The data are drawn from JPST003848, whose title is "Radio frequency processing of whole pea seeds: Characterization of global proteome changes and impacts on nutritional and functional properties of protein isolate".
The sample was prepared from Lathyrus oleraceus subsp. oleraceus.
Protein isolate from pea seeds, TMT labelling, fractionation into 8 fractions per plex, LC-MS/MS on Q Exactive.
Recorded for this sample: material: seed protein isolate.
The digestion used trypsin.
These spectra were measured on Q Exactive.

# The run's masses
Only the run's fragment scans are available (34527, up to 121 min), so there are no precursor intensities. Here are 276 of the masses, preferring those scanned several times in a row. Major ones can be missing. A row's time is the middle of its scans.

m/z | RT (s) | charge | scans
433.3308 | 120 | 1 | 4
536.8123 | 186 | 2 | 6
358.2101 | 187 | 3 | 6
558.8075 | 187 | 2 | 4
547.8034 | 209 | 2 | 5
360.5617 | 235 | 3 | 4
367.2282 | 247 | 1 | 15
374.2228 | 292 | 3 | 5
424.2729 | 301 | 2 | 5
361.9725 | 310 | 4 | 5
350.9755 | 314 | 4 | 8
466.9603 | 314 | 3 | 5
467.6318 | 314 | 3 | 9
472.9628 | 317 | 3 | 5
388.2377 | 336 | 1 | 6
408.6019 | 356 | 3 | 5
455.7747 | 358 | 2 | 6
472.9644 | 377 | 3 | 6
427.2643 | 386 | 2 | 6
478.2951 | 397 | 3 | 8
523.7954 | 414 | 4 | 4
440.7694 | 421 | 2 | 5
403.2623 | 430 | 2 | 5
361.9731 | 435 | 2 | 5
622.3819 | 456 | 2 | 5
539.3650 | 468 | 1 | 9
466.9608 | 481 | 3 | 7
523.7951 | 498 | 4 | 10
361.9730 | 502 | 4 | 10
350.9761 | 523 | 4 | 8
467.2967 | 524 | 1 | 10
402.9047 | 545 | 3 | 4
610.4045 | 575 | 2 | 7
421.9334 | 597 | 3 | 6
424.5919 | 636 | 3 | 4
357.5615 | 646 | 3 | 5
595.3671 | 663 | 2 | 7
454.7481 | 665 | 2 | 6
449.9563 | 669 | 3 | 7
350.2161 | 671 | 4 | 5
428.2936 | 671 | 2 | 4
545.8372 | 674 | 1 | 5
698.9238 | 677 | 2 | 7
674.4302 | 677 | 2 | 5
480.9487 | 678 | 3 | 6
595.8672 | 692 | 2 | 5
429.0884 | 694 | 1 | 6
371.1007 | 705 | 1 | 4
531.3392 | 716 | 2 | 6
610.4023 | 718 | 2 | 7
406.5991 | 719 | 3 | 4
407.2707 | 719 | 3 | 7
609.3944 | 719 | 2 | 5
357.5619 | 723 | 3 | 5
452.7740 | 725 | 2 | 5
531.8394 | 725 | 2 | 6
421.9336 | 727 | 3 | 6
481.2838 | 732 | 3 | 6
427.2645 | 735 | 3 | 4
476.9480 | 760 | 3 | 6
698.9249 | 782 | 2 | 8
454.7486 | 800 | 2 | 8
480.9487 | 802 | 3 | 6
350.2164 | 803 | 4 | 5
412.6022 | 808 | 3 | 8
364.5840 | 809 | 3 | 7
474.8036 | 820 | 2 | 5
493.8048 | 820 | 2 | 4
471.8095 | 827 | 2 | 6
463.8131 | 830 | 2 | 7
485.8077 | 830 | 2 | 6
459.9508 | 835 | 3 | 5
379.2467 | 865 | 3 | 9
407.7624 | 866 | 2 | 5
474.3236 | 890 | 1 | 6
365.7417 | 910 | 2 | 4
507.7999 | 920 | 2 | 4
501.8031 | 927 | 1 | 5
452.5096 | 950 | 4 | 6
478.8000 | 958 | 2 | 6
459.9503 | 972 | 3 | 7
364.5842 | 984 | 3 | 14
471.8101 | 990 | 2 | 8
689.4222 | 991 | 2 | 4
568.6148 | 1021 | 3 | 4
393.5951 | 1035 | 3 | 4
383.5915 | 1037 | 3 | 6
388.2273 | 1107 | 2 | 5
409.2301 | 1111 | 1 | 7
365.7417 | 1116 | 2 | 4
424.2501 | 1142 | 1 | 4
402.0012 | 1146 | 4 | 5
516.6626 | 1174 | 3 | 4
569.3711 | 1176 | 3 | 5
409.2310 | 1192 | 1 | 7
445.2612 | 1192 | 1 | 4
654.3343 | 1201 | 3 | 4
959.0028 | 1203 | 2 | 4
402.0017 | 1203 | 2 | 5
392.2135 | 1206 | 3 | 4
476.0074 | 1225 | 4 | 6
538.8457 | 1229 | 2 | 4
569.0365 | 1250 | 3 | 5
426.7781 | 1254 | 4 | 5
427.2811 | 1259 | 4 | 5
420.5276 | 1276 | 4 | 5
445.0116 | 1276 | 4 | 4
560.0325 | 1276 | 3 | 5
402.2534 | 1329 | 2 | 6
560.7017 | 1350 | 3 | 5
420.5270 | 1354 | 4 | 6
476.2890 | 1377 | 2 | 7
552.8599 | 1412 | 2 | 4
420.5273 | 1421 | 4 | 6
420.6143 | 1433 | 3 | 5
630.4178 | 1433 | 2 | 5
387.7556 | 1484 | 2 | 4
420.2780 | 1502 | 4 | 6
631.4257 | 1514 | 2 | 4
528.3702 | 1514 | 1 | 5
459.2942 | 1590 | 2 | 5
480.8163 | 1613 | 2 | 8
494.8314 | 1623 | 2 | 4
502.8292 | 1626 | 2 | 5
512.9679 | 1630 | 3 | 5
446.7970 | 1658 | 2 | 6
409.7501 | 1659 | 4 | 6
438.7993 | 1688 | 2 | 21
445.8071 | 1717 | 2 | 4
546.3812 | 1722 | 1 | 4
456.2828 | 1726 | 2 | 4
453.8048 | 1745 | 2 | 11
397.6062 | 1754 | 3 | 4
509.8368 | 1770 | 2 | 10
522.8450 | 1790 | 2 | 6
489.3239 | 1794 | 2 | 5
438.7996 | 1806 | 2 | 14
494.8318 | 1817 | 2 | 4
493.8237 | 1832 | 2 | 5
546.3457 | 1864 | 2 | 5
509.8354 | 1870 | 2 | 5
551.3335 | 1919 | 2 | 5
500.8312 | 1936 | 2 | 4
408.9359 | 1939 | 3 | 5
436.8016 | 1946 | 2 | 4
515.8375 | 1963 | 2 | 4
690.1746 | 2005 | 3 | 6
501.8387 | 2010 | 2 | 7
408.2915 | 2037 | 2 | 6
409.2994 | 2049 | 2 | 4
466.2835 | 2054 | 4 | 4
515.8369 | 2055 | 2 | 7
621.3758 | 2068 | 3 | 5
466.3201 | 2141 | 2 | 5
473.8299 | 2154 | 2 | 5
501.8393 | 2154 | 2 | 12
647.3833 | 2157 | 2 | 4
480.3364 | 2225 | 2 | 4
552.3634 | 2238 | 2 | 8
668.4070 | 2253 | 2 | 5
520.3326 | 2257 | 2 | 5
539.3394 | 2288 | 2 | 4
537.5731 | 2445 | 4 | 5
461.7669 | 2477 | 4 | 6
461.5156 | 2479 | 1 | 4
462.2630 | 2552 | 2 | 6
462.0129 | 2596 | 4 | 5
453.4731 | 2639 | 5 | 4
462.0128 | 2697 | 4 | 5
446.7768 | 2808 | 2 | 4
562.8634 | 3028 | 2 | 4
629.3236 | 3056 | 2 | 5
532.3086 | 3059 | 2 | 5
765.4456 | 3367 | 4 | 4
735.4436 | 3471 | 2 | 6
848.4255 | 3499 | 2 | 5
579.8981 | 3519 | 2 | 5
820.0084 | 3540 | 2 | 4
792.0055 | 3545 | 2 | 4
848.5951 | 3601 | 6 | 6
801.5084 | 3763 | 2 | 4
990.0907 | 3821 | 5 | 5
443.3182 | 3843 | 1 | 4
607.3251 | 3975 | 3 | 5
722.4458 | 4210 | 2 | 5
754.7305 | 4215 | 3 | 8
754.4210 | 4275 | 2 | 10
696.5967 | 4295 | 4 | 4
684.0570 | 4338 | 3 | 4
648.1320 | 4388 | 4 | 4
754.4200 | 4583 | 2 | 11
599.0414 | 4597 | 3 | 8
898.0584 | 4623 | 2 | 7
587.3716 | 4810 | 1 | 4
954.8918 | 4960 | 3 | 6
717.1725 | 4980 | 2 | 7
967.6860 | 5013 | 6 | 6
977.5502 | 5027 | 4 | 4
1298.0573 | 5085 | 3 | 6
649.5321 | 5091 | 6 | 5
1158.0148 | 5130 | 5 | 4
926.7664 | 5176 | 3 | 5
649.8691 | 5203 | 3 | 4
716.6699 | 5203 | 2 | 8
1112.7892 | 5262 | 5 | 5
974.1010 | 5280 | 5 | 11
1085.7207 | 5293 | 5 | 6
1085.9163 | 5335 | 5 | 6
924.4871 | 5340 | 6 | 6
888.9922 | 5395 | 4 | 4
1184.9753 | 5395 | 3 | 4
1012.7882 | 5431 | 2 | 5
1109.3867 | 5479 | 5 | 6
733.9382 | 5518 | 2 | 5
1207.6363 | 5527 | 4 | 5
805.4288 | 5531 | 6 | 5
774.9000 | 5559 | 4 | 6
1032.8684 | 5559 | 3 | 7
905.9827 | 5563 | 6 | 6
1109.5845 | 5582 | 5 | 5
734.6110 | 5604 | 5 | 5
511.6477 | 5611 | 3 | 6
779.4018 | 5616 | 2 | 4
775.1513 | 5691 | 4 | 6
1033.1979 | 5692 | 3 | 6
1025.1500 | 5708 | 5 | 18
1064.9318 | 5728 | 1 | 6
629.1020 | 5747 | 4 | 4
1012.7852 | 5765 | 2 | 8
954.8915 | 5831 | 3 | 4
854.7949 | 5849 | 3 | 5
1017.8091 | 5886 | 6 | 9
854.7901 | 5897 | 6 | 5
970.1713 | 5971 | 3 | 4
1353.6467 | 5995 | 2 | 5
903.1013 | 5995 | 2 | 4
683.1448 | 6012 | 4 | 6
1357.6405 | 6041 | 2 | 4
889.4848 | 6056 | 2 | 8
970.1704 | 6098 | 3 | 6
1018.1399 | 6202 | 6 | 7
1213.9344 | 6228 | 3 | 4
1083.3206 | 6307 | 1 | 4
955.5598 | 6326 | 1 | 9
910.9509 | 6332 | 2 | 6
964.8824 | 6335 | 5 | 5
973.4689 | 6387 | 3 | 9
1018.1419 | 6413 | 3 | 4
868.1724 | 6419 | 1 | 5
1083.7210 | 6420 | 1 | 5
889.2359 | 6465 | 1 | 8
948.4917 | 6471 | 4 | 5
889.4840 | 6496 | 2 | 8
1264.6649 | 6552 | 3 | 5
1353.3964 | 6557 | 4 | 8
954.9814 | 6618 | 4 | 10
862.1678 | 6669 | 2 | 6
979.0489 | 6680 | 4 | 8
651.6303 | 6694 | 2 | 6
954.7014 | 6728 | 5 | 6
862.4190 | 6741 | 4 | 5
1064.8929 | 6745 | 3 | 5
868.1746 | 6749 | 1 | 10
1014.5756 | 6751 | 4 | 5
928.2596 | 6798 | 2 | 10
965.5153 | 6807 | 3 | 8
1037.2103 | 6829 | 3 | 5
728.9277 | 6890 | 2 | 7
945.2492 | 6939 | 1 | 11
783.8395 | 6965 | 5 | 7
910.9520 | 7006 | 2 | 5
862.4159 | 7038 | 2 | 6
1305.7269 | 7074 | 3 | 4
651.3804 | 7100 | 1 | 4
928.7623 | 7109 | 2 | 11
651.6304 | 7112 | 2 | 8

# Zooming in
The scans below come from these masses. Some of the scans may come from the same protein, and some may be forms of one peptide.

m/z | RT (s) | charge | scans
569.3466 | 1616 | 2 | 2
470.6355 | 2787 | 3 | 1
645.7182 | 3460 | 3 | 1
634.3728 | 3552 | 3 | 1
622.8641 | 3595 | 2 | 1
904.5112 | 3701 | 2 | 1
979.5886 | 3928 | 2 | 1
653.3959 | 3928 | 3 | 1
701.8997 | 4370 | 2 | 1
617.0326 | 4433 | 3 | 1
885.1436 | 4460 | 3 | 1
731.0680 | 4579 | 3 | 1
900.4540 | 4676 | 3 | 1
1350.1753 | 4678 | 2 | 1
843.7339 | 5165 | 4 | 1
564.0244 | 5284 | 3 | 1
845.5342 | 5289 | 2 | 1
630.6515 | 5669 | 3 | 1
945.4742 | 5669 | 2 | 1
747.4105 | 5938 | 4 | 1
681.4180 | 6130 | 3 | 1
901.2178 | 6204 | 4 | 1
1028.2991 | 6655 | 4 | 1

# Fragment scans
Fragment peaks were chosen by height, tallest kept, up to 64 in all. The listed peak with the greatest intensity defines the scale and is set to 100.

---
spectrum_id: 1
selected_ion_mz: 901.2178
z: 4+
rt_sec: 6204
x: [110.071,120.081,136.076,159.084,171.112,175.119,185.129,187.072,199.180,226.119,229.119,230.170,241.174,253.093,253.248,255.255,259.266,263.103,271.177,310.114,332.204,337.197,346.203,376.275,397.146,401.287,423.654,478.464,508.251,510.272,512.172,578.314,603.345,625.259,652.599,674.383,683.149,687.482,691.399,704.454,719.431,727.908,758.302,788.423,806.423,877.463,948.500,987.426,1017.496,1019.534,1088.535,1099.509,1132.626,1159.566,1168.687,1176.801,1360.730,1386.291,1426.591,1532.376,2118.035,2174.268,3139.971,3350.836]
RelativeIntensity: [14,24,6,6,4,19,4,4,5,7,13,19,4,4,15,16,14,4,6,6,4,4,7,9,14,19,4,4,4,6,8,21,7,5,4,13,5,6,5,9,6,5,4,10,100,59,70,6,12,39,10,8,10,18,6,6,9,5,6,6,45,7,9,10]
Matched peaks: 175.119 y1 | 401.287 y3 | 603.345 y5 | 674.383 y6 | 788.423 y7 | 1017.496 y9 | 1088.535 y10 | 1159.566 y11 | 578.314 b4 | 691.399 b5 | 806.423 b6 | 877.463 b7 | 948.500 b8 | 1019.534 b9 | 1132.626 b10 | 1360.730 b12 | 2118.035 b19 | 271.177 y2-NH3 | 171.112 internal-VA | 185.129 internal-AI | 187.072 internal-DA | 229.119 internal-ID | 253.093 internal-HD | 263.103 internal-DF | 310.114 internal-GHD | 397.146 internal-DSGH | 110.071 immonium H | 120.081 immonium F | 230.170 cleaved tag
Suggested sequence: (tmt)-FGGSIDAAAILDFVDSGHDLIVAADNNASDLIR, probability 99%
Protein: Dolichyl-diphosphooligosaccharide--protein glycosyltransferase 48 kDa subunit (KIW84_074332, A0A9D4VS27)

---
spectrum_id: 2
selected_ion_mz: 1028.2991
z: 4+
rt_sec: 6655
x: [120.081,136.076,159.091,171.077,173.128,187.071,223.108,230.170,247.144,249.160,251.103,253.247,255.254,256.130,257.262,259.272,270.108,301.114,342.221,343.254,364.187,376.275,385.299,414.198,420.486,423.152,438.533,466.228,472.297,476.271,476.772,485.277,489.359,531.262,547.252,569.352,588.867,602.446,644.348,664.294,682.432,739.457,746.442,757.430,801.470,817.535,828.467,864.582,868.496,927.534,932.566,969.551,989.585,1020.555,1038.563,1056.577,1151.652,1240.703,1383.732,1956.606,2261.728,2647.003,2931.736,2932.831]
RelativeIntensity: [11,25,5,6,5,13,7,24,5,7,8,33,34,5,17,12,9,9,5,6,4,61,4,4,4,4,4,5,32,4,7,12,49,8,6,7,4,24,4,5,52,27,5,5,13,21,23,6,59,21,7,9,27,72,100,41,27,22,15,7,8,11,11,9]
Matched peaks: 376.275 y1 | 489.359 y2 | 602.446 y3 | 817.535 y5 | 932.566 y6 | 989.585 y7 | 1383.732 y11 | 343.254 b1 | 472.297 b2 | 569.352 b3 | 682.432 b4 | 739.457 b5 | 868.496 b6 | 969.551 b7 | 1056.577 b8 | 1240.703 b10 | 1038.563 b8-H2O | 1151.652 b9-H2O | 187.071 internal-GE | 223.108 internal-SY-CO | 247.144 internal-FV | 251.103 internal-SY | 301.114 internal-DNA | 364.187 internal-ISY | 414.198 internal-LDNA | 423.152 internal-SYGD | 120.081 immonium F | 136.076 immonium Y | 230.170 cleaved tag
Suggested sequence: (tmt)-IEPLGETSIASTISYLDNAFVYIGSSYGDSQLIK(tmt), probability 90%
Protein: DNA damage-binding protein 1 (KIW84_071575, A0A9D4VKK3)

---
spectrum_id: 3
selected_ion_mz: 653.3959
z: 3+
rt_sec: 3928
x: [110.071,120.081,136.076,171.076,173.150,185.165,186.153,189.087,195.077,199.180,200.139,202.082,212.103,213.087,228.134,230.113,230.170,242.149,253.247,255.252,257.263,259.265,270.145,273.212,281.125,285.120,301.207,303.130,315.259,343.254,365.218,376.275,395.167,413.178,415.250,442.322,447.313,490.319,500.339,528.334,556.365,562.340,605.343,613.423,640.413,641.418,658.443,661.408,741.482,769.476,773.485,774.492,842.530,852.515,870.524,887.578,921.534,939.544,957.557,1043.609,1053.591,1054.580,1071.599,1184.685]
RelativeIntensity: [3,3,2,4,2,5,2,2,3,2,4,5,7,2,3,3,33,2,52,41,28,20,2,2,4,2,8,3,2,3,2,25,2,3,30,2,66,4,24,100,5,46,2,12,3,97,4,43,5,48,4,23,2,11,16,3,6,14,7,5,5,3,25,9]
Matched peaks: 376.275 y1 | 447.313 y2 | 562.340 y3 | 661.408 y4 | 774.492 y5 | 887.578 y6 | 301.207 b1 | 415.250 b2 | 528.334 b3 | 641.418 b4 | 769.476 b5 | 870.524 b6 | 957.557 b7 | 1071.599 b8 | 1184.685 b9 | 852.515 b6-H2O | 939.544 b7-H2O | 1053.591 b8-H2O | 1054.580 b8-NH3 | 273.212 a1 | 500.339 a3 | 613.423 a4 | 741.482 a5 | 842.530 a6 | 1043.609 a8 | 171.076 internal-TS-H2O | 189.087 internal-TS | 200.139 internal-NL-CO | 202.082 internal-SN | 212.103 internal-QT-H2O | 228.134 internal-NL | 230.113 internal-QT | 242.149 internal-IQ | 285.120 internal-TSN-H2O | 303.130 internal-TSN | 230.170 cleaved tag
Suggested sequence: (tmt)-ANLIQTSNIIVDAK(tmt), probability 99%
Protein: Probable N-acetyl-gamma-glutamyl-phosphate reductase, chloroplastic (KIW84_063014, A0A9D5A921)

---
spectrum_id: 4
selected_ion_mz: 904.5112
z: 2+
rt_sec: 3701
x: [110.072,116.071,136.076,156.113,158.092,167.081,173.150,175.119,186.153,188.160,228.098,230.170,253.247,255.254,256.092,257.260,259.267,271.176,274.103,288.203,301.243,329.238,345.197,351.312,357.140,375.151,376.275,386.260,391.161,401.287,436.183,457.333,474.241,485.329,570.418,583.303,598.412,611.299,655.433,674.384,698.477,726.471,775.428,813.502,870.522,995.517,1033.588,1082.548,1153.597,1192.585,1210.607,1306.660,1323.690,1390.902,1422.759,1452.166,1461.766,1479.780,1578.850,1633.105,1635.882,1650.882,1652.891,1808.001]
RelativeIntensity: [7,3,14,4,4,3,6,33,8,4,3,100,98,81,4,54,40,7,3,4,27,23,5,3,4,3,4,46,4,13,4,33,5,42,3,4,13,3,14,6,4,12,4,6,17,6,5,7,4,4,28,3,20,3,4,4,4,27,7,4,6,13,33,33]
Matched peaks: 175.119 y1 | 288.203 y2 | 401.287 y3 | 674.384 y6 | 775.428 y7 | 995.517 y9 | 1082.548 y10 | 1210.607 y12 | 1323.690 y13 | 1422.759 y14 | 1479.780 y15 | 329.238 b1 | 386.260 b2 | 485.329 b3 | 598.412 b4 | 655.433 b5 | 726.471 b6 | 813.502 b7 | 870.522 b8 | 1033.588 b9 | 158.092 y1-NH3 | 271.176 y2-NH3 | 1306.660 y13-NH3 | 1461.766 y15-H2O | 301.243 a1 | 457.333 a3 | 570.418 a4 | 698.477 a6 | 1808.001 parent | 256.092 internal-GSE-H2O | 274.103 internal-GSE | 375.151 internal-TGSE | 136.076 immonium Y | 230.170 cleaved tag
Suggested sequence: (tmt)-VGVLGASGYTGSEILR, probability 99%
Protein: Probable N-acetyl-gamma-glutamyl-phosphate reductase, chloroplastic (KIW84_063014, A0A9D5A921)

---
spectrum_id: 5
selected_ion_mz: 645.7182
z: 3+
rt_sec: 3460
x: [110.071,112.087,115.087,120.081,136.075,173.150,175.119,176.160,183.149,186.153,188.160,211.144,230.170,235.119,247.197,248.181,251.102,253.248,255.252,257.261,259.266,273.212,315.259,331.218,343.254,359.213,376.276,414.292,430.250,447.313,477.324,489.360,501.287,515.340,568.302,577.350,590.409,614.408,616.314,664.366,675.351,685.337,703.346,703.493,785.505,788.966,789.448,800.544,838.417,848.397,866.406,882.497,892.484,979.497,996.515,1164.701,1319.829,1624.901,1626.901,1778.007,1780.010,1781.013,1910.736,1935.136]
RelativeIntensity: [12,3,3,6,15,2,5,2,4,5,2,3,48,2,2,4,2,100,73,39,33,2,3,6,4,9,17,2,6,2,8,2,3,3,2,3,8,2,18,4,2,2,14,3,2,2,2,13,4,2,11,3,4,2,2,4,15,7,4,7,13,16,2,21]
Matched peaks: 376.276 y1 | 477.324 y2 | 590.409 y3 | 703.493 y4 | 800.544 y5 | 1319.829 y9 | 788.966 y12^2 | 359.213 b1 | 430.250 b2 | 501.287 b3 | 616.314 b4 | 703.346 b5 | 866.406 b6 | 979.497 b7 | 568.302 b8^2 | 685.337 b5-H2O | 848.397 b6-H2O | 664.366 b10-H2O^2 | 331.218 a1 | 675.351 a5 | 838.417 a6 | 1935.136 parent | 112.087 immonium R-NH3 | 136.075 immonium Y | 230.170 cleaved tag
Suggested sequence: (tmt)-EAADSYIRPLLTK(tmt), probability 99%
Protein: Uncharacterized protein (KIW84_058243, A0A9D5AP37)

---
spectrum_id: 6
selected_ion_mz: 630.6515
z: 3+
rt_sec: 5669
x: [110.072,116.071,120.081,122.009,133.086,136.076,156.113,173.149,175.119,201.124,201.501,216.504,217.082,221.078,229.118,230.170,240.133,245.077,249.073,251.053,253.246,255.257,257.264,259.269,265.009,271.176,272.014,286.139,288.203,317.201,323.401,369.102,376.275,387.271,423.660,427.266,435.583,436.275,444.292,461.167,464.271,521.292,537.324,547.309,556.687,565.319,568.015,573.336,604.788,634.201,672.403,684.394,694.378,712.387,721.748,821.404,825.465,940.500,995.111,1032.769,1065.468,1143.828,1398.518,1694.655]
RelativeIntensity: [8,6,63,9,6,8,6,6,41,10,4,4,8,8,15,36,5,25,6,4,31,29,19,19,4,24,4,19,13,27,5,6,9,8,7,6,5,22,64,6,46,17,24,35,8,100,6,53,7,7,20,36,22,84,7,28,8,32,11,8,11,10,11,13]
Matched peaks: 175.119 y1 | 288.203 y2 | 387.271 y3 | 444.292 y4 | 573.336 y5 | 672.403 y6 | 821.404 y7 | 1065.468 y9 | 317.201 b1 | 464.271 b2 | 565.319 b3 | 712.387 b4 | 825.465 b5 | 940.500 b6 | 271.176 y2-NH3 | 427.266 y4-NH3 | 547.309 b3-H2O | 694.378 b4-H2O | 436.275 a2 | 537.324 a3 | 684.394 a4 | 201.124 internal-ID-CO | 217.082 internal-DE-CO | 221.078 internal-C[+45.9877]V-CO | 229.118 internal-ID | 245.077 internal-DE | 249.073 internal-C[+45.9877]V | 286.139 internal-VEG | 120.081 immonium F | 230.170 cleaved tag
Suggested sequence: [+229.1629]-SFTFIDEC[+45.9877]VEGVLR, probability 90%
Protein: NAD-dependent epimerase/dehydratase domain-containing protein (KIW84_030332, A0A9D4XS35)

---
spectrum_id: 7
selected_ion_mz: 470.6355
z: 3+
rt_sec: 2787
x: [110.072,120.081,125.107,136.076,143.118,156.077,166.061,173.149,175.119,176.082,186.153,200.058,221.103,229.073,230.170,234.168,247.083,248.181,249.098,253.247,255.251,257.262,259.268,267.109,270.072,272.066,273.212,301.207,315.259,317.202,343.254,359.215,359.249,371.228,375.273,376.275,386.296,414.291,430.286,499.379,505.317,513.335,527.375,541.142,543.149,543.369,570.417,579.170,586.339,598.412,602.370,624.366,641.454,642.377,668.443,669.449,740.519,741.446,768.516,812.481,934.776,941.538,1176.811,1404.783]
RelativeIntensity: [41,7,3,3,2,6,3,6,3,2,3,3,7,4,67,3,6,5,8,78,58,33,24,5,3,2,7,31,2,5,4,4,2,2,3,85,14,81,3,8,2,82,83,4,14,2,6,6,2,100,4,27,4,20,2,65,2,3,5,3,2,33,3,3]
Matched peaks: 376.275 y1 | 513.335 y2 | 642.377 y3 | 741.446 y4 | 371.228 y4^2 | 812.481 y5 | 301.207 b1 | 414.291 b2 | 527.375 b3 | 598.412 b4 | 669.449 b5 | 768.516 b6 | 359.249 y1-NH3 | 624.366 y3-H2O | 273.212 a1 | 386.296 a2 | 499.379 a3 | 570.417 a4 | 641.454 a5 | 740.519 a6 | 249.098 internal-EH-H2O | 267.109 internal-EH | 110.072 immonium H | 230.170 cleaved tag
Suggested sequence: (tmt)-ALIAAVEHK(tmt), probability 99%
Protein: tripeptidyl-peptidase II (KIW84_012936, A0A9D5BIU3)

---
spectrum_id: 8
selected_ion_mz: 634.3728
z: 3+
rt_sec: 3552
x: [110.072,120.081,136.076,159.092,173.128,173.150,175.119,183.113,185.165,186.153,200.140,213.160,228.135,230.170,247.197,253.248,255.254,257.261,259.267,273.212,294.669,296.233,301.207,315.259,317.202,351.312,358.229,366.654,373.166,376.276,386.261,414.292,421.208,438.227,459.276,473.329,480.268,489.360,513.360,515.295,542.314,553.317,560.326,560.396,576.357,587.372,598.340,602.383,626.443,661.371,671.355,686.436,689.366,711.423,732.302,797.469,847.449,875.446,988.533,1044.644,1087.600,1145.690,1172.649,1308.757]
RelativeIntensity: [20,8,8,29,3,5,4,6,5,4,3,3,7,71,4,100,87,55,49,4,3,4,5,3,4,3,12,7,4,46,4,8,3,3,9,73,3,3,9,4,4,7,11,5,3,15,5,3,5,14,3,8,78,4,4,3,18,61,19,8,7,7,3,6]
Matched peaks: 376.276 y1 | 473.329 y2 | 587.372 y3 | 686.436 y4 | 515.295 y11^3 | 358.229 b1 | 459.276 b2 | 560.326 b3 | 689.366 b4 | 875.446 b5 | 988.533 b6 | 1087.600 b7 | 797.469 y5-NH3 | 542.314 b3-H2O | 671.355 b4-H2O | 661.371 a4 | 847.449 a5 | 159.092 immonium W | 230.170 cleaved tag
Suggested sequence: (tmt)-QTTEWIVQVNPK(tmt), probability 90%
Protein: tripeptidyl-peptidase II (KIW84_012936, A0A9D5BIU3)

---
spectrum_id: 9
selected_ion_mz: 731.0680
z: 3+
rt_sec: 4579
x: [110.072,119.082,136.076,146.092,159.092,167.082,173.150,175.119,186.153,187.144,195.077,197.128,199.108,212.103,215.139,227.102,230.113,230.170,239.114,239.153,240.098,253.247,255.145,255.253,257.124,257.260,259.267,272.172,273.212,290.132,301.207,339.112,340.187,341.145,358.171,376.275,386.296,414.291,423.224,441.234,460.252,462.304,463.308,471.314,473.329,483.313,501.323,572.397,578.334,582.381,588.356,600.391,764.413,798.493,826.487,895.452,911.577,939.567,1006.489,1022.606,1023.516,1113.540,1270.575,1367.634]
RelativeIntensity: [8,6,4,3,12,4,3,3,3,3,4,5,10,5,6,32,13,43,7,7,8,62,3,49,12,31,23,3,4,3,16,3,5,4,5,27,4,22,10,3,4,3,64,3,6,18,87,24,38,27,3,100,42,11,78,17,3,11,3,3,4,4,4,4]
Matched peaks: 376.275 y1 | 463.308 y2 | 578.334 y3 | 764.413 y4 | 895.452 y5 | 1023.516 y6 | 301.207 b1 | 414.291 b2 | 501.323 b3 | 600.391 b4 | 826.487 b6 | 939.567 b7 | 1006.489 y6-NH3 | 483.313 b3-H2O | 582.381 b4-H2O | 1022.606 b8-H2O | 273.212 a1 | 386.296 a2 | 473.329 a3 | 572.397 a4 | 798.493 a6 | 911.577 a7 | 187.144 internal-IT-CO | 197.128 internal-VP | 199.108 internal-PE-CO | 212.103 internal-TQ-H2O | 215.139 internal-IT | 227.102 internal-PE | 230.113 internal-TQ | 257.124 internal-QQ | 340.187 internal-PEI | 358.171 internal-TQQ | 441.234 internal-PEIT | 159.092 immonium W | 230.170 cleaved tag
Suggested sequence: (tmt)-ALSVPEITQQMWDSK(tmt), probability 99%
Protein: Tubulin beta-2 chain (TUBB2, P29501)

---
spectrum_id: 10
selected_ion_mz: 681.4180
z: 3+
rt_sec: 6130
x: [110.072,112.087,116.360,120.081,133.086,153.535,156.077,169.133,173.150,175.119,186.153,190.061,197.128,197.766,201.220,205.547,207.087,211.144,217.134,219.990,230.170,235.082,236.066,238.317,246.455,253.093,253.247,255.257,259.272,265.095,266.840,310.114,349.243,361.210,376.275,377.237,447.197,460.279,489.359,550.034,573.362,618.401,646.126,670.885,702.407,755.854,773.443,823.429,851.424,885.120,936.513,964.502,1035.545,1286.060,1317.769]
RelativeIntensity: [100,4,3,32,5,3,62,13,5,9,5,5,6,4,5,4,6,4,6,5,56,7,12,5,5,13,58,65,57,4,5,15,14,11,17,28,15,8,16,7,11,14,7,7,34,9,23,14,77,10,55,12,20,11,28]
Matched peaks: 376.275 y1 | 489.359 y2 | 618.401 y3 | 361.210 b1 | 460.279 b2 | 573.362 b3 | 702.407 b4 | 773.443 b5 | 230.170 cleaved tag
Suggested sequence: (tmt)-MVIEALLDLPVEIK(tmt) as its M+1 isotope, probability 90%
Protein: 2-oxoglutarate-dependent dioxygenase DAO (KIW84_024258, A0A9D4YF78)

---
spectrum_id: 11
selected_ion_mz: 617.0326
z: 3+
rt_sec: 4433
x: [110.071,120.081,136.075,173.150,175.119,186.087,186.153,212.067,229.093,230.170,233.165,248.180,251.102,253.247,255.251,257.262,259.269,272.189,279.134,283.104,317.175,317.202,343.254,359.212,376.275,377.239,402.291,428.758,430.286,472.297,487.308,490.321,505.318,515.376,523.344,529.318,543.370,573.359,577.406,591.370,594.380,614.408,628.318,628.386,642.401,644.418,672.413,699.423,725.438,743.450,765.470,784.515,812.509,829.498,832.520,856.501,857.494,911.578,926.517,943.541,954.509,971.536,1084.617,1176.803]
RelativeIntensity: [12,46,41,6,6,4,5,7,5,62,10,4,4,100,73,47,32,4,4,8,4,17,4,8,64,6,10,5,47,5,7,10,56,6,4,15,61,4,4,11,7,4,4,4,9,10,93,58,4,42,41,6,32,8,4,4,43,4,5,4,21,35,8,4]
Matched peaks: 376.275 y1 | 505.318 y2 | 765.470 y4 | 317.202 b1 | 430.286 b2 | 543.370 b3 | 672.413 b4 | 743.450 b5 | 857.494 b6 | 971.536 b7 | 1084.617 b8 | 487.308 y2-H2O | 725.438 b5-H2O | 954.509 b7-NH3 | 402.291 a2 | 515.376 a3 | 644.418 a4 | 829.498 a6 | 943.541 a7 | 186.087 internal-AN | 229.093 internal-NN | 120.081 immonium F | 230.170 cleaved tag
Suggested sequence: (tmt)-SLLEANNLFLEK(tmt), probability 99%
Protein: Uncharacterized protein (KIW84_058243, A0A9D5AP37)

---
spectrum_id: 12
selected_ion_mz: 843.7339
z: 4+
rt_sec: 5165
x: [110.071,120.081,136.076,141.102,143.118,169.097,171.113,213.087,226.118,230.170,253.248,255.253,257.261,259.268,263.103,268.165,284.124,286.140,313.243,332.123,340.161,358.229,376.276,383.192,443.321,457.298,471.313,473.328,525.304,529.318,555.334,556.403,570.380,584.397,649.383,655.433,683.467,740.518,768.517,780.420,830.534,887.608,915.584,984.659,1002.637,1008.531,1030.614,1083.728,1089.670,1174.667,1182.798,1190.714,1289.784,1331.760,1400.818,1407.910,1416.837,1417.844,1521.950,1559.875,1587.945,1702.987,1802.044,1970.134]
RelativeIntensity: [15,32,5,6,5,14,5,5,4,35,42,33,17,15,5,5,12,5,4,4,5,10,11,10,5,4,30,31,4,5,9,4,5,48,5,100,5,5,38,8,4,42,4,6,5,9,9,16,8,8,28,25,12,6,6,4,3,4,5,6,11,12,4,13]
Matched peaks: 376.276 y1 | 473.328 y2 | 887.608 y4 | 1002.637 y5 | 1089.670 y6 | 1190.714 y7 | 1289.784 y8 | 1417.844 y9 | 1587.945 y11 | 1702.987 y12 | 1802.044 y13 | 1970.134 y15 | 358.229 b2 | 471.313 b3 | 584.397 b4 | 655.433 b5 | 768.517 b6 | 915.584 b7 | 1030.614 b8 | 1174.667 b10 | 1400.818 y9-NH3 | 443.321 a3 | 556.403 a4 | 740.518 a6 | 141.102 internal-PA-CO | 143.118 internal-GI-CO | 169.097 internal-PA | 171.113 internal-GI | 213.087 internal-DP | 263.103 internal-FD | 268.165 internal-PAV | 284.124 internal-DPA | 286.140 internal-GID | 383.192 internal-GIDP | 120.081 immonium F | 230.170 cleaved tag
Suggested sequence: (tmt)-GALIAIFDSGIDPAVDGLQVTSDGK(tmt)PK(tmt), probability 99%
Protein: tripeptidyl-peptidase II (KIW84_012936, A0A9D5BIU3)

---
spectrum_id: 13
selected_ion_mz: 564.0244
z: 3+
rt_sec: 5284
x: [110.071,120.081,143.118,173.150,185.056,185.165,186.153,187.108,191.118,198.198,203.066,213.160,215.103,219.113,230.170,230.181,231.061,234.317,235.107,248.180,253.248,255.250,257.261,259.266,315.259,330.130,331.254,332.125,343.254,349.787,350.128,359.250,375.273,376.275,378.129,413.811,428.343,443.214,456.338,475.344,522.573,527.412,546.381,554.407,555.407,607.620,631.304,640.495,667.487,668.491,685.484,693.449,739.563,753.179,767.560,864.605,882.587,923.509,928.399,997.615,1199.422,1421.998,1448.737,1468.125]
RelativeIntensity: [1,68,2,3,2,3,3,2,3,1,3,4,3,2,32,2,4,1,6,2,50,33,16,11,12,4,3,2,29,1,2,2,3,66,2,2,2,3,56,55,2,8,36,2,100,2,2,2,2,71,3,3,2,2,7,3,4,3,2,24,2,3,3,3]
Matched peaks: 376.275 y1 | 475.344 y2 | 546.381 y3 | 693.449 y4 | 923.509 y6 | 343.254 b1 | 456.338 b2 | 555.407 b3 | 668.491 b4 | 767.560 b5 | 882.587 b6 | 997.615 b7 | 359.250 y1-NH3 | 315.259 a1 | 428.343 a2 | 527.412 a3 | 640.495 a4 | 739.563 a5 | 185.165 internal-LV-CO | 187.108 internal-VD-CO | 191.118 internal-FA-CO | 203.066 internal-DD-CO | 213.160 internal-LV | 215.103 internal-VD | 219.113 internal-FA | 231.061 internal-DD | 330.130 internal-VDD | 378.129 internal-DDF | 443.214 internal-LVDD | 120.081 immonium F | 230.170 cleaved tag
Suggested sequence: (tmt)-ILVLVDDFAVK(tmt), probability 99%
Protein: Dolichyl-diphosphooligosaccharide--protein glycosyltransferase 48 kDa subunit (KIW84_074332, A0A9D4VS27)

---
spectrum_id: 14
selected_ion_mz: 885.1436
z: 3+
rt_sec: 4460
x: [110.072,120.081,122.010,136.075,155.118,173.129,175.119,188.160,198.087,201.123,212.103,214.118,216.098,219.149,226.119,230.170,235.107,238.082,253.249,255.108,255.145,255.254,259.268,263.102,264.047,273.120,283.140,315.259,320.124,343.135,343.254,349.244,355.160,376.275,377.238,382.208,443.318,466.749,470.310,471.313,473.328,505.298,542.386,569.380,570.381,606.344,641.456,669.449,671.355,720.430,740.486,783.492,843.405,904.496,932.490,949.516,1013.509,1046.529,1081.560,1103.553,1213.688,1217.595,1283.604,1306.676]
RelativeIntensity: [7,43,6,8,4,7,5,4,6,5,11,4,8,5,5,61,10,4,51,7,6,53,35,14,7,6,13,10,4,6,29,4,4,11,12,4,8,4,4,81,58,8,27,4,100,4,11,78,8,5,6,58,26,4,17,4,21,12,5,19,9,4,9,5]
Matched peaks: 376.275 y1 | 473.328 y2 | 669.449 y4 | 740.486 y5 | 671.355 b5 | 843.405 b7 | 1013.509 b9 | 230.170 cleaved tag
Suggested sequence: [+229.1629]-GPTADGDLGVC[+45.9877]ISAPGGAVAPVPK[+229.1629], probability 70%
Protein: tripeptidyl-peptidase II (KIW84_012936, A0A9D5BIU3), if the peptide is right

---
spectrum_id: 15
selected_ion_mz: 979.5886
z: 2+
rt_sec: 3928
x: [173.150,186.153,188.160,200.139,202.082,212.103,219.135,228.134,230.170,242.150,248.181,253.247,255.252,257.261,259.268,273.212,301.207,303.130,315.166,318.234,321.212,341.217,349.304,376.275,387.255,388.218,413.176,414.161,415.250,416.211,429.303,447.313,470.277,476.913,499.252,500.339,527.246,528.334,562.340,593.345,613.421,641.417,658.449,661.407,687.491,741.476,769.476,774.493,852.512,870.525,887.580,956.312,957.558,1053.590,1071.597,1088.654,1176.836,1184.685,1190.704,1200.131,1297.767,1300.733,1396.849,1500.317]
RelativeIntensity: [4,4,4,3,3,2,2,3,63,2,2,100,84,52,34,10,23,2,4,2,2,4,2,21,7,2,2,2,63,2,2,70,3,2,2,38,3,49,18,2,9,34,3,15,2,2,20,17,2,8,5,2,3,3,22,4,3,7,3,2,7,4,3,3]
Same neutral mass as scan 3, in a different charge state and at about the same time. The peaks in common include scan 3's b8, b9, y1, y2, y3, y4, y5 and y6.
Matched peaks: 376.275 y1 | 447.313 y2 | 562.340 y3 | 661.407 y4 | 774.493 y5 | 887.580 y6 | 1088.654 y8 | 301.207 b1 | 415.250 b2 | 528.334 b3 | 641.417 b4 | 769.476 b5 | 870.525 b6 | 957.558 b7 | 1071.597 b8 | 1184.685 b9 | 1297.767 b10 | 429.303 y2-H2O | 1300.733 y10-NH3 | 852.512 b6-H2O | 1053.590 b8-H2O | 273.212 a1 | 387.255 a2 | 500.339 a3 | 613.421 a4 | 200.139 internal-NL-CO | 202.082 internal-SN | 228.134 internal-NL | 242.150 internal-IQ | 303.130 internal-TSN | 315.166 internal-SNI | 341.217 internal-NLI | 416.211 internal-TSNI | 230.170 cleaved tag
Suggested sequence: (tmt)-ANLIQTSNIIVDAK(tmt), probability 99%
Protein: Probable N-acetyl-gamma-glutamyl-phosphate reductase, chloroplastic (KIW84_063014, A0A9D5A921)

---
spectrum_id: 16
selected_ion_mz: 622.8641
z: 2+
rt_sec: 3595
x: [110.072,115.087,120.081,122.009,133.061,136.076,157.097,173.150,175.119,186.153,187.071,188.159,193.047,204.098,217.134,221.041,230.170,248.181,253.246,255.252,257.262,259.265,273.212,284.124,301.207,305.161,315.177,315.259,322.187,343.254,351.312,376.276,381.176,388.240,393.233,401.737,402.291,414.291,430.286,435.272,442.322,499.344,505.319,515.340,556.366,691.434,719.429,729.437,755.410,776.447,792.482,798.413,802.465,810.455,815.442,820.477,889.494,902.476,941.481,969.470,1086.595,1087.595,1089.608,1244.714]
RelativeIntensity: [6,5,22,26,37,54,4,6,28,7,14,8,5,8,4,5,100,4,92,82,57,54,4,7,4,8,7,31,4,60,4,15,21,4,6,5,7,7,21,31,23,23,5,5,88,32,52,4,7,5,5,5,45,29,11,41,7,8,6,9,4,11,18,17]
Matched peaks: 175.119 y1 | 322.187 y2 | 435.272 y3 | 815.442 y7 | 902.476 y8 | 343.254 b1 | 430.286 b2 | 810.455 b6 | 305.161 y2-NH3 | 798.413 y7-NH3 | 315.259 a1 | 402.291 a2 | 499.344 a3 | 1244.714 parent | 284.124 internal-PAD | 381.176 internal-PPAD | 120.081 immonium F | 230.170 cleaved tag
Suggested sequence: (tmt)-LSPPADIFR, probability 98%
Protein: Ubiquitin-like domain-containing protein (KIW84_060017, A0A9D4VZP3)

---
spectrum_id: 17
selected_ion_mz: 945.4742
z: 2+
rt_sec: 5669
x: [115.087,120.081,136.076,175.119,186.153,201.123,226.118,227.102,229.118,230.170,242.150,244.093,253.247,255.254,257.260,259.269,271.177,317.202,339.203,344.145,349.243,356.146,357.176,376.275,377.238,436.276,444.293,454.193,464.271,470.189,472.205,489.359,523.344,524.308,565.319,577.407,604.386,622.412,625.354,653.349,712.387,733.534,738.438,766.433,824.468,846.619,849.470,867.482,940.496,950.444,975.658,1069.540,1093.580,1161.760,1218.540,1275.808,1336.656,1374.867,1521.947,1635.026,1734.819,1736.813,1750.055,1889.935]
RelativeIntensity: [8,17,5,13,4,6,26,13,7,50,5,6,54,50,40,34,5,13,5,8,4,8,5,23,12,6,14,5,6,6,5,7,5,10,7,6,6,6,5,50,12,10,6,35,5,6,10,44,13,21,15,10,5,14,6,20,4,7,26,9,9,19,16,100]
Same neutral mass as scan 6, in a different charge state and at about the same time. Recurring here: scan 6's b1, b2, b3, b4, b6, y1 and y4.
Matched peaks: 175.119 y1 | 444.293 y4 | 950.444 y8 | 317.202 b1 | 464.271 b2 | 565.319 b3 | 712.387 b4 | 940.496 b6 | 1069.540 b7 | 1218.540 b8 | 271.177 y2-NH3 | 436.276 a2 | 1889.935 parent | 120.081 immonium F | 230.170 cleaved tag
Suggested sequence: [+229.1629]-SFTFIDEC[+45.9877]VEGVLR, probability 90%
Protein: NAD-dependent epimerase/dehydratase domain-containing protein (KIW84_030332, A0A9D4XS35)

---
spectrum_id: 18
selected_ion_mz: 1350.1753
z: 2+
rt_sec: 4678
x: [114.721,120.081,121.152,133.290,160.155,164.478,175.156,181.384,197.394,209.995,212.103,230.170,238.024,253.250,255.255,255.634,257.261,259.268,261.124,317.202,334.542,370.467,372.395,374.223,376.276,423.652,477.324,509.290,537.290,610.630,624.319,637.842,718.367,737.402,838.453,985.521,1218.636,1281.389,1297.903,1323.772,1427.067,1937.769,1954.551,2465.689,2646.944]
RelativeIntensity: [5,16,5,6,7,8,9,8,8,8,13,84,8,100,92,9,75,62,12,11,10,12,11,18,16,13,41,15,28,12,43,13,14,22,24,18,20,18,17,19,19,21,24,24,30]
Matched peaks: 376.276 y1 | 477.324 y2 | 317.202 b1 | 374.223 b2 | 537.290 b3 | 624.319 b4 | 737.402 b5 | 838.453 b6 | 985.521 b7 | 509.290 a3 | 120.081 immonium F | 230.170 cleaved tag
Suggested sequence: (tmt)-SGYSITFNFNPNPYFEDTK(tmt), probability 99%
Protein: NAP1- protein 2 (KIW84_055491, A0A9D5AJU2)

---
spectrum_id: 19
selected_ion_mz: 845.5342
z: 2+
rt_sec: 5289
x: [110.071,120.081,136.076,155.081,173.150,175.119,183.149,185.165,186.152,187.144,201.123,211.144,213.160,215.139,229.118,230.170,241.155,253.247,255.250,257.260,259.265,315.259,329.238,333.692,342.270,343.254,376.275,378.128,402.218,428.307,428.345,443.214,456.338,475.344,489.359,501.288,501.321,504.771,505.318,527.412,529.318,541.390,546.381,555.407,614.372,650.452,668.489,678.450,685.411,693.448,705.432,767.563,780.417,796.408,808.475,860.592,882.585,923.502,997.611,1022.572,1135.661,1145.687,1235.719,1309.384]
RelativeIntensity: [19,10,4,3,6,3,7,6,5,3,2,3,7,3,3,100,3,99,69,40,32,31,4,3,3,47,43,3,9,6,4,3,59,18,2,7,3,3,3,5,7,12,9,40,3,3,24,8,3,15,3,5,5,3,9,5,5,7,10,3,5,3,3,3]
The same neutral mass as scan 13, in a different charge state and at about the same time. Recurring here: that scan's b5, b6, b7, y1, y2, y3, y4 and y6.
Matched peaks: 376.275 y1 | 475.344 y2 | 546.381 y3 | 693.448 y4 | 808.475 y5 | 923.502 y6 | 1022.572 y7 | 1135.661 y8 | 343.254 b1 | 456.338 b2 | 555.407 b3 | 668.489 b4 | 767.563 b5 | 882.585 b6 | 997.611 b7 | 315.259 a1 | 428.345 a2 | 527.412 a3 | 378.128 internal-DDF | 443.214 internal-LVDD | 120.081 immonium F | 230.170 cleaved tag
Suggested sequence: (tmt)-ILVLVDDFAVK(tmt), probability 99%
Protein: Dolichyl-diphosphooligosaccharide--protein glycosyltransferase 48 kDa subunit (KIW84_074332, A0A9D4VS27)

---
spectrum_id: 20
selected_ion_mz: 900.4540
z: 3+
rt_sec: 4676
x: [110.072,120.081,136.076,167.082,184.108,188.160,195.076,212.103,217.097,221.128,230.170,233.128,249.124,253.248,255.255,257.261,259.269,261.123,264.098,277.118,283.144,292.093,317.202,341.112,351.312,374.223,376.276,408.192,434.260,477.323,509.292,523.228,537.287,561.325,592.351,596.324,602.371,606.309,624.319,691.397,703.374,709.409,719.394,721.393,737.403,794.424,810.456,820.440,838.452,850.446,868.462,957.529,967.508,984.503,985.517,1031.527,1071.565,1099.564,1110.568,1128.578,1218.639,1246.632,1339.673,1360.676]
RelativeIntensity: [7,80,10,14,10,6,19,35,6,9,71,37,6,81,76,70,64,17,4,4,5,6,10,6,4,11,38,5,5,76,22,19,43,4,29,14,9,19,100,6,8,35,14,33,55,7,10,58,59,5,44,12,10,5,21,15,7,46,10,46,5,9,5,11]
Same neutral mass as scan 18, at another charge and at about the same time. Shared peaks include that scan's b2, b3, b4, b5, b6, b7, y1 and y2.
Matched peaks: 376.276 y1 | 477.323 y2 | 592.351 y3 | 721.393 y4 | 868.462 y5 | 1031.527 y6 | 1128.578 y7 | 1339.673 y9 | 317.202 b1 | 374.223 b2 | 537.287 b3 | 624.319 b4 | 737.403 b5 | 838.452 b6 | 985.517 b7 | 1099.564 b8 | 1246.632 b9 | 1360.676 b10 | 850.446 y5-H2O | 1110.568 y7-H2O | 606.309 b4-H2O | 719.394 b5-H2O | 820.440 b6-H2O | 967.508 b7-H2O | 509.292 a3 | 596.324 a4 | 709.409 a5 | 810.456 a6 | 957.529 a7 | 1071.565 a8 | 1218.639 a9 | 184.108 internal-NP-CO | 212.103 internal-NP | 221.128 internal-TF-CO | 233.128 internal-PY-CO | 249.124 internal-TF | 261.123 internal-PY | 277.118 internal-FE | 408.192 internal-PYF | 523.228 internal-FNFN | 120.081 immonium F | 136.076 immonium Y | 230.170 cleaved tag
Suggested sequence: (tmt)-SGYSITFNFNPNPYFEDTK(tmt), probability 99%
Protein: NAP1- protein 2 (KIW84_055491, A0A9D5AJU2)

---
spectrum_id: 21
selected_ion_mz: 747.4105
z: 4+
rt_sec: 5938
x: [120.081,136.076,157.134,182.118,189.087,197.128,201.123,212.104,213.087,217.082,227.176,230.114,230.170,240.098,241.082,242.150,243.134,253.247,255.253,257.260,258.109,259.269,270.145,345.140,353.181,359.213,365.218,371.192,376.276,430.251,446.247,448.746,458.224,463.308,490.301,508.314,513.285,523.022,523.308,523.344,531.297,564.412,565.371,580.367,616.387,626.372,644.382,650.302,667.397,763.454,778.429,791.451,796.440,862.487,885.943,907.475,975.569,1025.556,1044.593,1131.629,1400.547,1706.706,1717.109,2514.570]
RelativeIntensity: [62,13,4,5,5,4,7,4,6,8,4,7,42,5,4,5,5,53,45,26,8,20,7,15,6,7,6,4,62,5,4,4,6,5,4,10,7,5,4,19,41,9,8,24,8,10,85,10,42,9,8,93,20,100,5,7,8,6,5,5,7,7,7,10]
Matched peaks: 376.276 y1 | 523.344 y2 | 580.367 y3 | 667.397 y4 | 796.440 y5 | 1025.556 y7 | 359.213 b1 | 430.251 b2 | 531.297 b3 | 644.382 b4 | 791.451 b5 | 862.487 b6 | 975.569 b7 | 778.429 y5-H2O | 907.475 y6-NH3 | 626.372 b4-H2O | 1044.593 b8-H2O | 1131.629 b9-H2O | 616.387 a4 | 763.454 a5 | 189.087 internal-SE-CO | 201.123 internal-LS | 212.104 internal-TQ-H2O | 217.082 internal-SE | 227.176 internal-LL | 230.114 internal-TQ | 240.098 internal-EQ-H2O | 242.150 internal-QL | 243.134 internal-LE | 258.109 internal-EQ | 345.140 internal-SEQ | 353.181 internal-EQL-H2O | 371.192 internal-EQL | 458.224 internal-LSEQ | 120.081 immonium F | 230.170 cleaved tag
Suggested sequence: (tmt)-EATLFALSSLSEQLLETQESGFK(tmt), probability 99%
Protein: Importin N-terminal domain-containing protein (KIW84_022850, A0A9D4YFC6)

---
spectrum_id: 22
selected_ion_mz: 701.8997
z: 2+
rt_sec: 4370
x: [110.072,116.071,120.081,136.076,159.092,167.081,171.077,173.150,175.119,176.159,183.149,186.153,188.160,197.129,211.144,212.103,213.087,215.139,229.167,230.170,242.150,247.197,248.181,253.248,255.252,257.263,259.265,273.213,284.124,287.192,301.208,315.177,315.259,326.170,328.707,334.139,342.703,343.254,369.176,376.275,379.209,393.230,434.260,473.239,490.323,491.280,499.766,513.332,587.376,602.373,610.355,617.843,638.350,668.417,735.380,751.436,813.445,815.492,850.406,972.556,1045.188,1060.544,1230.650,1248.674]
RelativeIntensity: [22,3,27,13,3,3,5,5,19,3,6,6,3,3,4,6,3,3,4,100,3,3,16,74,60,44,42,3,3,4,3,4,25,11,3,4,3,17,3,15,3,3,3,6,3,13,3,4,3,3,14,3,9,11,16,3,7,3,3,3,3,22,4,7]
Matched peaks: 175.119 y1 | 735.380 y6 | 850.406 y7 | 1060.544 y9 | 343.254 b1 | 668.417 b4 | 815.492 b5 | 473.239 y8-H2O^2 | 315.259 a1 | 326.170 internal-PLD | 120.081 immonium F | 230.170 cleaved tag
Suggested sequence: (tmt)-IPLDFLQGDR, probability 60%
Protein: Uncharacterized protein (KIW84_058243, A0A9D5AP37), if the peptide is right

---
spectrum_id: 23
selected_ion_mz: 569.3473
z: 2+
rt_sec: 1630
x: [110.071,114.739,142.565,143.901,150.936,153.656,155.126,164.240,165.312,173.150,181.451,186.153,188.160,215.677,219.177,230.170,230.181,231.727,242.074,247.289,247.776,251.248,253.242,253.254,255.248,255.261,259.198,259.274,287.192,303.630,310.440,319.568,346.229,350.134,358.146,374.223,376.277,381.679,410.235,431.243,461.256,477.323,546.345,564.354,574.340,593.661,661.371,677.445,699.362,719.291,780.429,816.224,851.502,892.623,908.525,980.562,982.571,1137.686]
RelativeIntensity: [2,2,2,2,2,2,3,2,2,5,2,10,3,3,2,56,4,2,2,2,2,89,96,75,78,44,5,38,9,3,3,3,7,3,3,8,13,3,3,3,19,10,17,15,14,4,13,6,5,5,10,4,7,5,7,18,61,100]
Matched peaks: 376.277 y1 | 477.323 y2 | 564.354 y3 | 677.445 y4 | 851.502 y6 | 287.192 b1 | 374.223 b2 | 461.256 b3 | 574.340 b4 | 661.371 b5 | 546.345 y3-H2O | 259.198 a1 | 346.229 a2 | 1137.686 parent | 230.170 cleaved tag
Suggested sequence: (tmt)-GSSLSTK(tmt), probability 99%
Protein: tripeptidyl-peptidase II (KIW84_012936, A0A9D5BIU3)

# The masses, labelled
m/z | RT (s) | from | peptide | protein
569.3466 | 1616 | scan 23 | (tmt)-GSSLSTK(tmt) | tripeptidyl-peptidase II (A0A9D5BIU3)
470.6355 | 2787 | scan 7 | (tmt)-ALIAAVEHK(tmt) | tripeptidyl-peptidase II (A0A9D5BIU3)
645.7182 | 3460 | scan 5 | (tmt)-EAADSYIRPLLTK(tmt) | Uncharacterized protein (A0A9D5AP37)
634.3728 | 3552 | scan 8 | (tmt)-QTTEWIVQVNPK(tmt) | tripeptidyl-peptidase II (A0A9D5BIU3)
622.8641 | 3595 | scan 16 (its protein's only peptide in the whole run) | (tmt)-LSPPADIFR | Ubiquitin-like domain-containing protein (A0A9D4VZP3) (rests on one peptide)
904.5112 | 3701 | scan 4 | (tmt)-VGVLGASGYTGSEILR | Probable N-acetyl-gamma-glutamyl-phosphate reductase, chloroplastic (A0A9D5A921)
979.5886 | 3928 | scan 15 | (tmt)-ANLIQTSNIIVDAK(tmt) | Probable N-acetyl-gamma-glutamyl-phosphate reductase, chloroplastic (A0A9D5A921)
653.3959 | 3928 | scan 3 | (tmt)-ANLIQTSNIIVDAK(tmt) | Probable N-acetyl-gamma-glutamyl-phosphate reductase, chloroplastic (A0A9D5A921)
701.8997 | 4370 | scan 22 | (tmt)-IPLDFLQGDR (uncertain) | Uncharacterized protein (A0A9D5AP37), if the peptide is right
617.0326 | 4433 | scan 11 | (tmt)-SLLEANNLFLEK(tmt) | Uncharacterized protein (A0A9D5AP37)
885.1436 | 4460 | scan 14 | [+229.1629]-GPTADGDLGVC[+45.9877]ISAPGGAVAPVPK[+229.1629] (uncertain) | tripeptidyl-peptidase II (A0A9D5BIU3), if the peptide is right
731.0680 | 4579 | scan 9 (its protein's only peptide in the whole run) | (tmt)-ALSVPEITQQMWDSK(tmt) | TUBB2 (rests on one peptide)
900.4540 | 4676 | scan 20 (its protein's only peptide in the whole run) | (tmt)-SGYSITFNFNPNPYFEDTK(tmt) | NAP1- protein 2 (A0A9D5AJU2) (rests on one peptide)
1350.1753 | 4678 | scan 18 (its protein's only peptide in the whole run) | (tmt)-SGYSITFNFNPNPYFEDTK(tmt) | NAP1- protein 2 (A0A9D5AJU2) (rests on one peptide)
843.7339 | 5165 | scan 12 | (tmt)-GALIAIFDSGIDPAVDGLQVTSDGK(tmt)PK(tmt) | tripeptidyl-peptidase II (A0A9D5BIU3)
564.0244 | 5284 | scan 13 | (tmt)-ILVLVDDFAVK(tmt) | Dolichyl-diphosphooligosaccharide--protein glycosyltransferase 48 kDa subunit (A0A9D4VS27)
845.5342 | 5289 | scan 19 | (tmt)-ILVLVDDFAVK(tmt) | Dolichyl-diphosphooligosaccharide--protein glycosyltransferase 48 kDa subunit (A0A9D4VS27)
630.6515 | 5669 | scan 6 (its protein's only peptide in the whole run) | [+229.1629]-SFTFIDEC[+45.9877]VEGVLR | NAD-dependent epimerase/dehydratase domain-containing protein (A0A9D4XS35) (rests on one peptide)
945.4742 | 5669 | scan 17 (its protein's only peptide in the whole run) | [+229.1629]-SFTFIDEC[+45.9877]VEGVLR | NAD-dependent epimerase/dehydratase domain-containing protein (A0A9D4XS35) (rests on one peptide)
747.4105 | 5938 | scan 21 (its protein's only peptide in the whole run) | (tmt)-EATLFALSSLSEQLLETQESGFK(tmt) | Importin N-terminal domain-containing protein (A0A9D4YFC6) (rests on one peptide)
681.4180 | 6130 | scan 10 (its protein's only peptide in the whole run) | (tmt)-MVIEALLDLPVEIK(tmt) as its M+1 isotope | 2-oxoglutarate-dependent dioxygenase DAO (A0A9D4YF78) (rests on one peptide)
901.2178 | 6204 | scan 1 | (tmt)-FGGSIDAAAILDFVDSGHDLIVAADNNASDLIR | Dolichyl-diphosphooligosaccharide--protein glycosyltransferase 48 kDa subunit (A0A9D4VS27)
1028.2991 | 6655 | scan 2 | (tmt)-IEPLGETSIASTISYLDNAFVYIGSSYGDSQLIK(tmt) | DNA damage-binding protein 1 (A0A9D4VKK3)

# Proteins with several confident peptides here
- Scans 1, 13 and 19: 2 peptides of Dolichyl-diphosphooligosaccharide--protein glycosyltransferase 48 kDa subunit (KIW84_074332, A0A9D4VS27). These scans cover residues 29-39 and 89-121 of its 433 residues.
- Scans 3, 4 and 15: 2 peptides of Probable N-acetyl-gamma-glutamyl-phosphate reductase, chloroplastic (KIW84_063014, A0A9D5A921). These scans cover residues 73-88 and 232-245 of its 413 residues.
- Scans 5 and 11: 2 peptides of Uncharacterized protein (KIW84_058243, A0A9D5AP37). These scans cover residues 367-379 and 801-812 of its 952 residues. Scan 22 may belong here too.
- Scans 7, 8, 12 and 23: 4 peptides of tripeptidyl-peptidase II (KIW84_012936, A0A9D5BIU3). These scans cover residues 85-111, 368-376, 607-618 and 1083-1089 of its 1338 residues. Scan 14 may belong here too.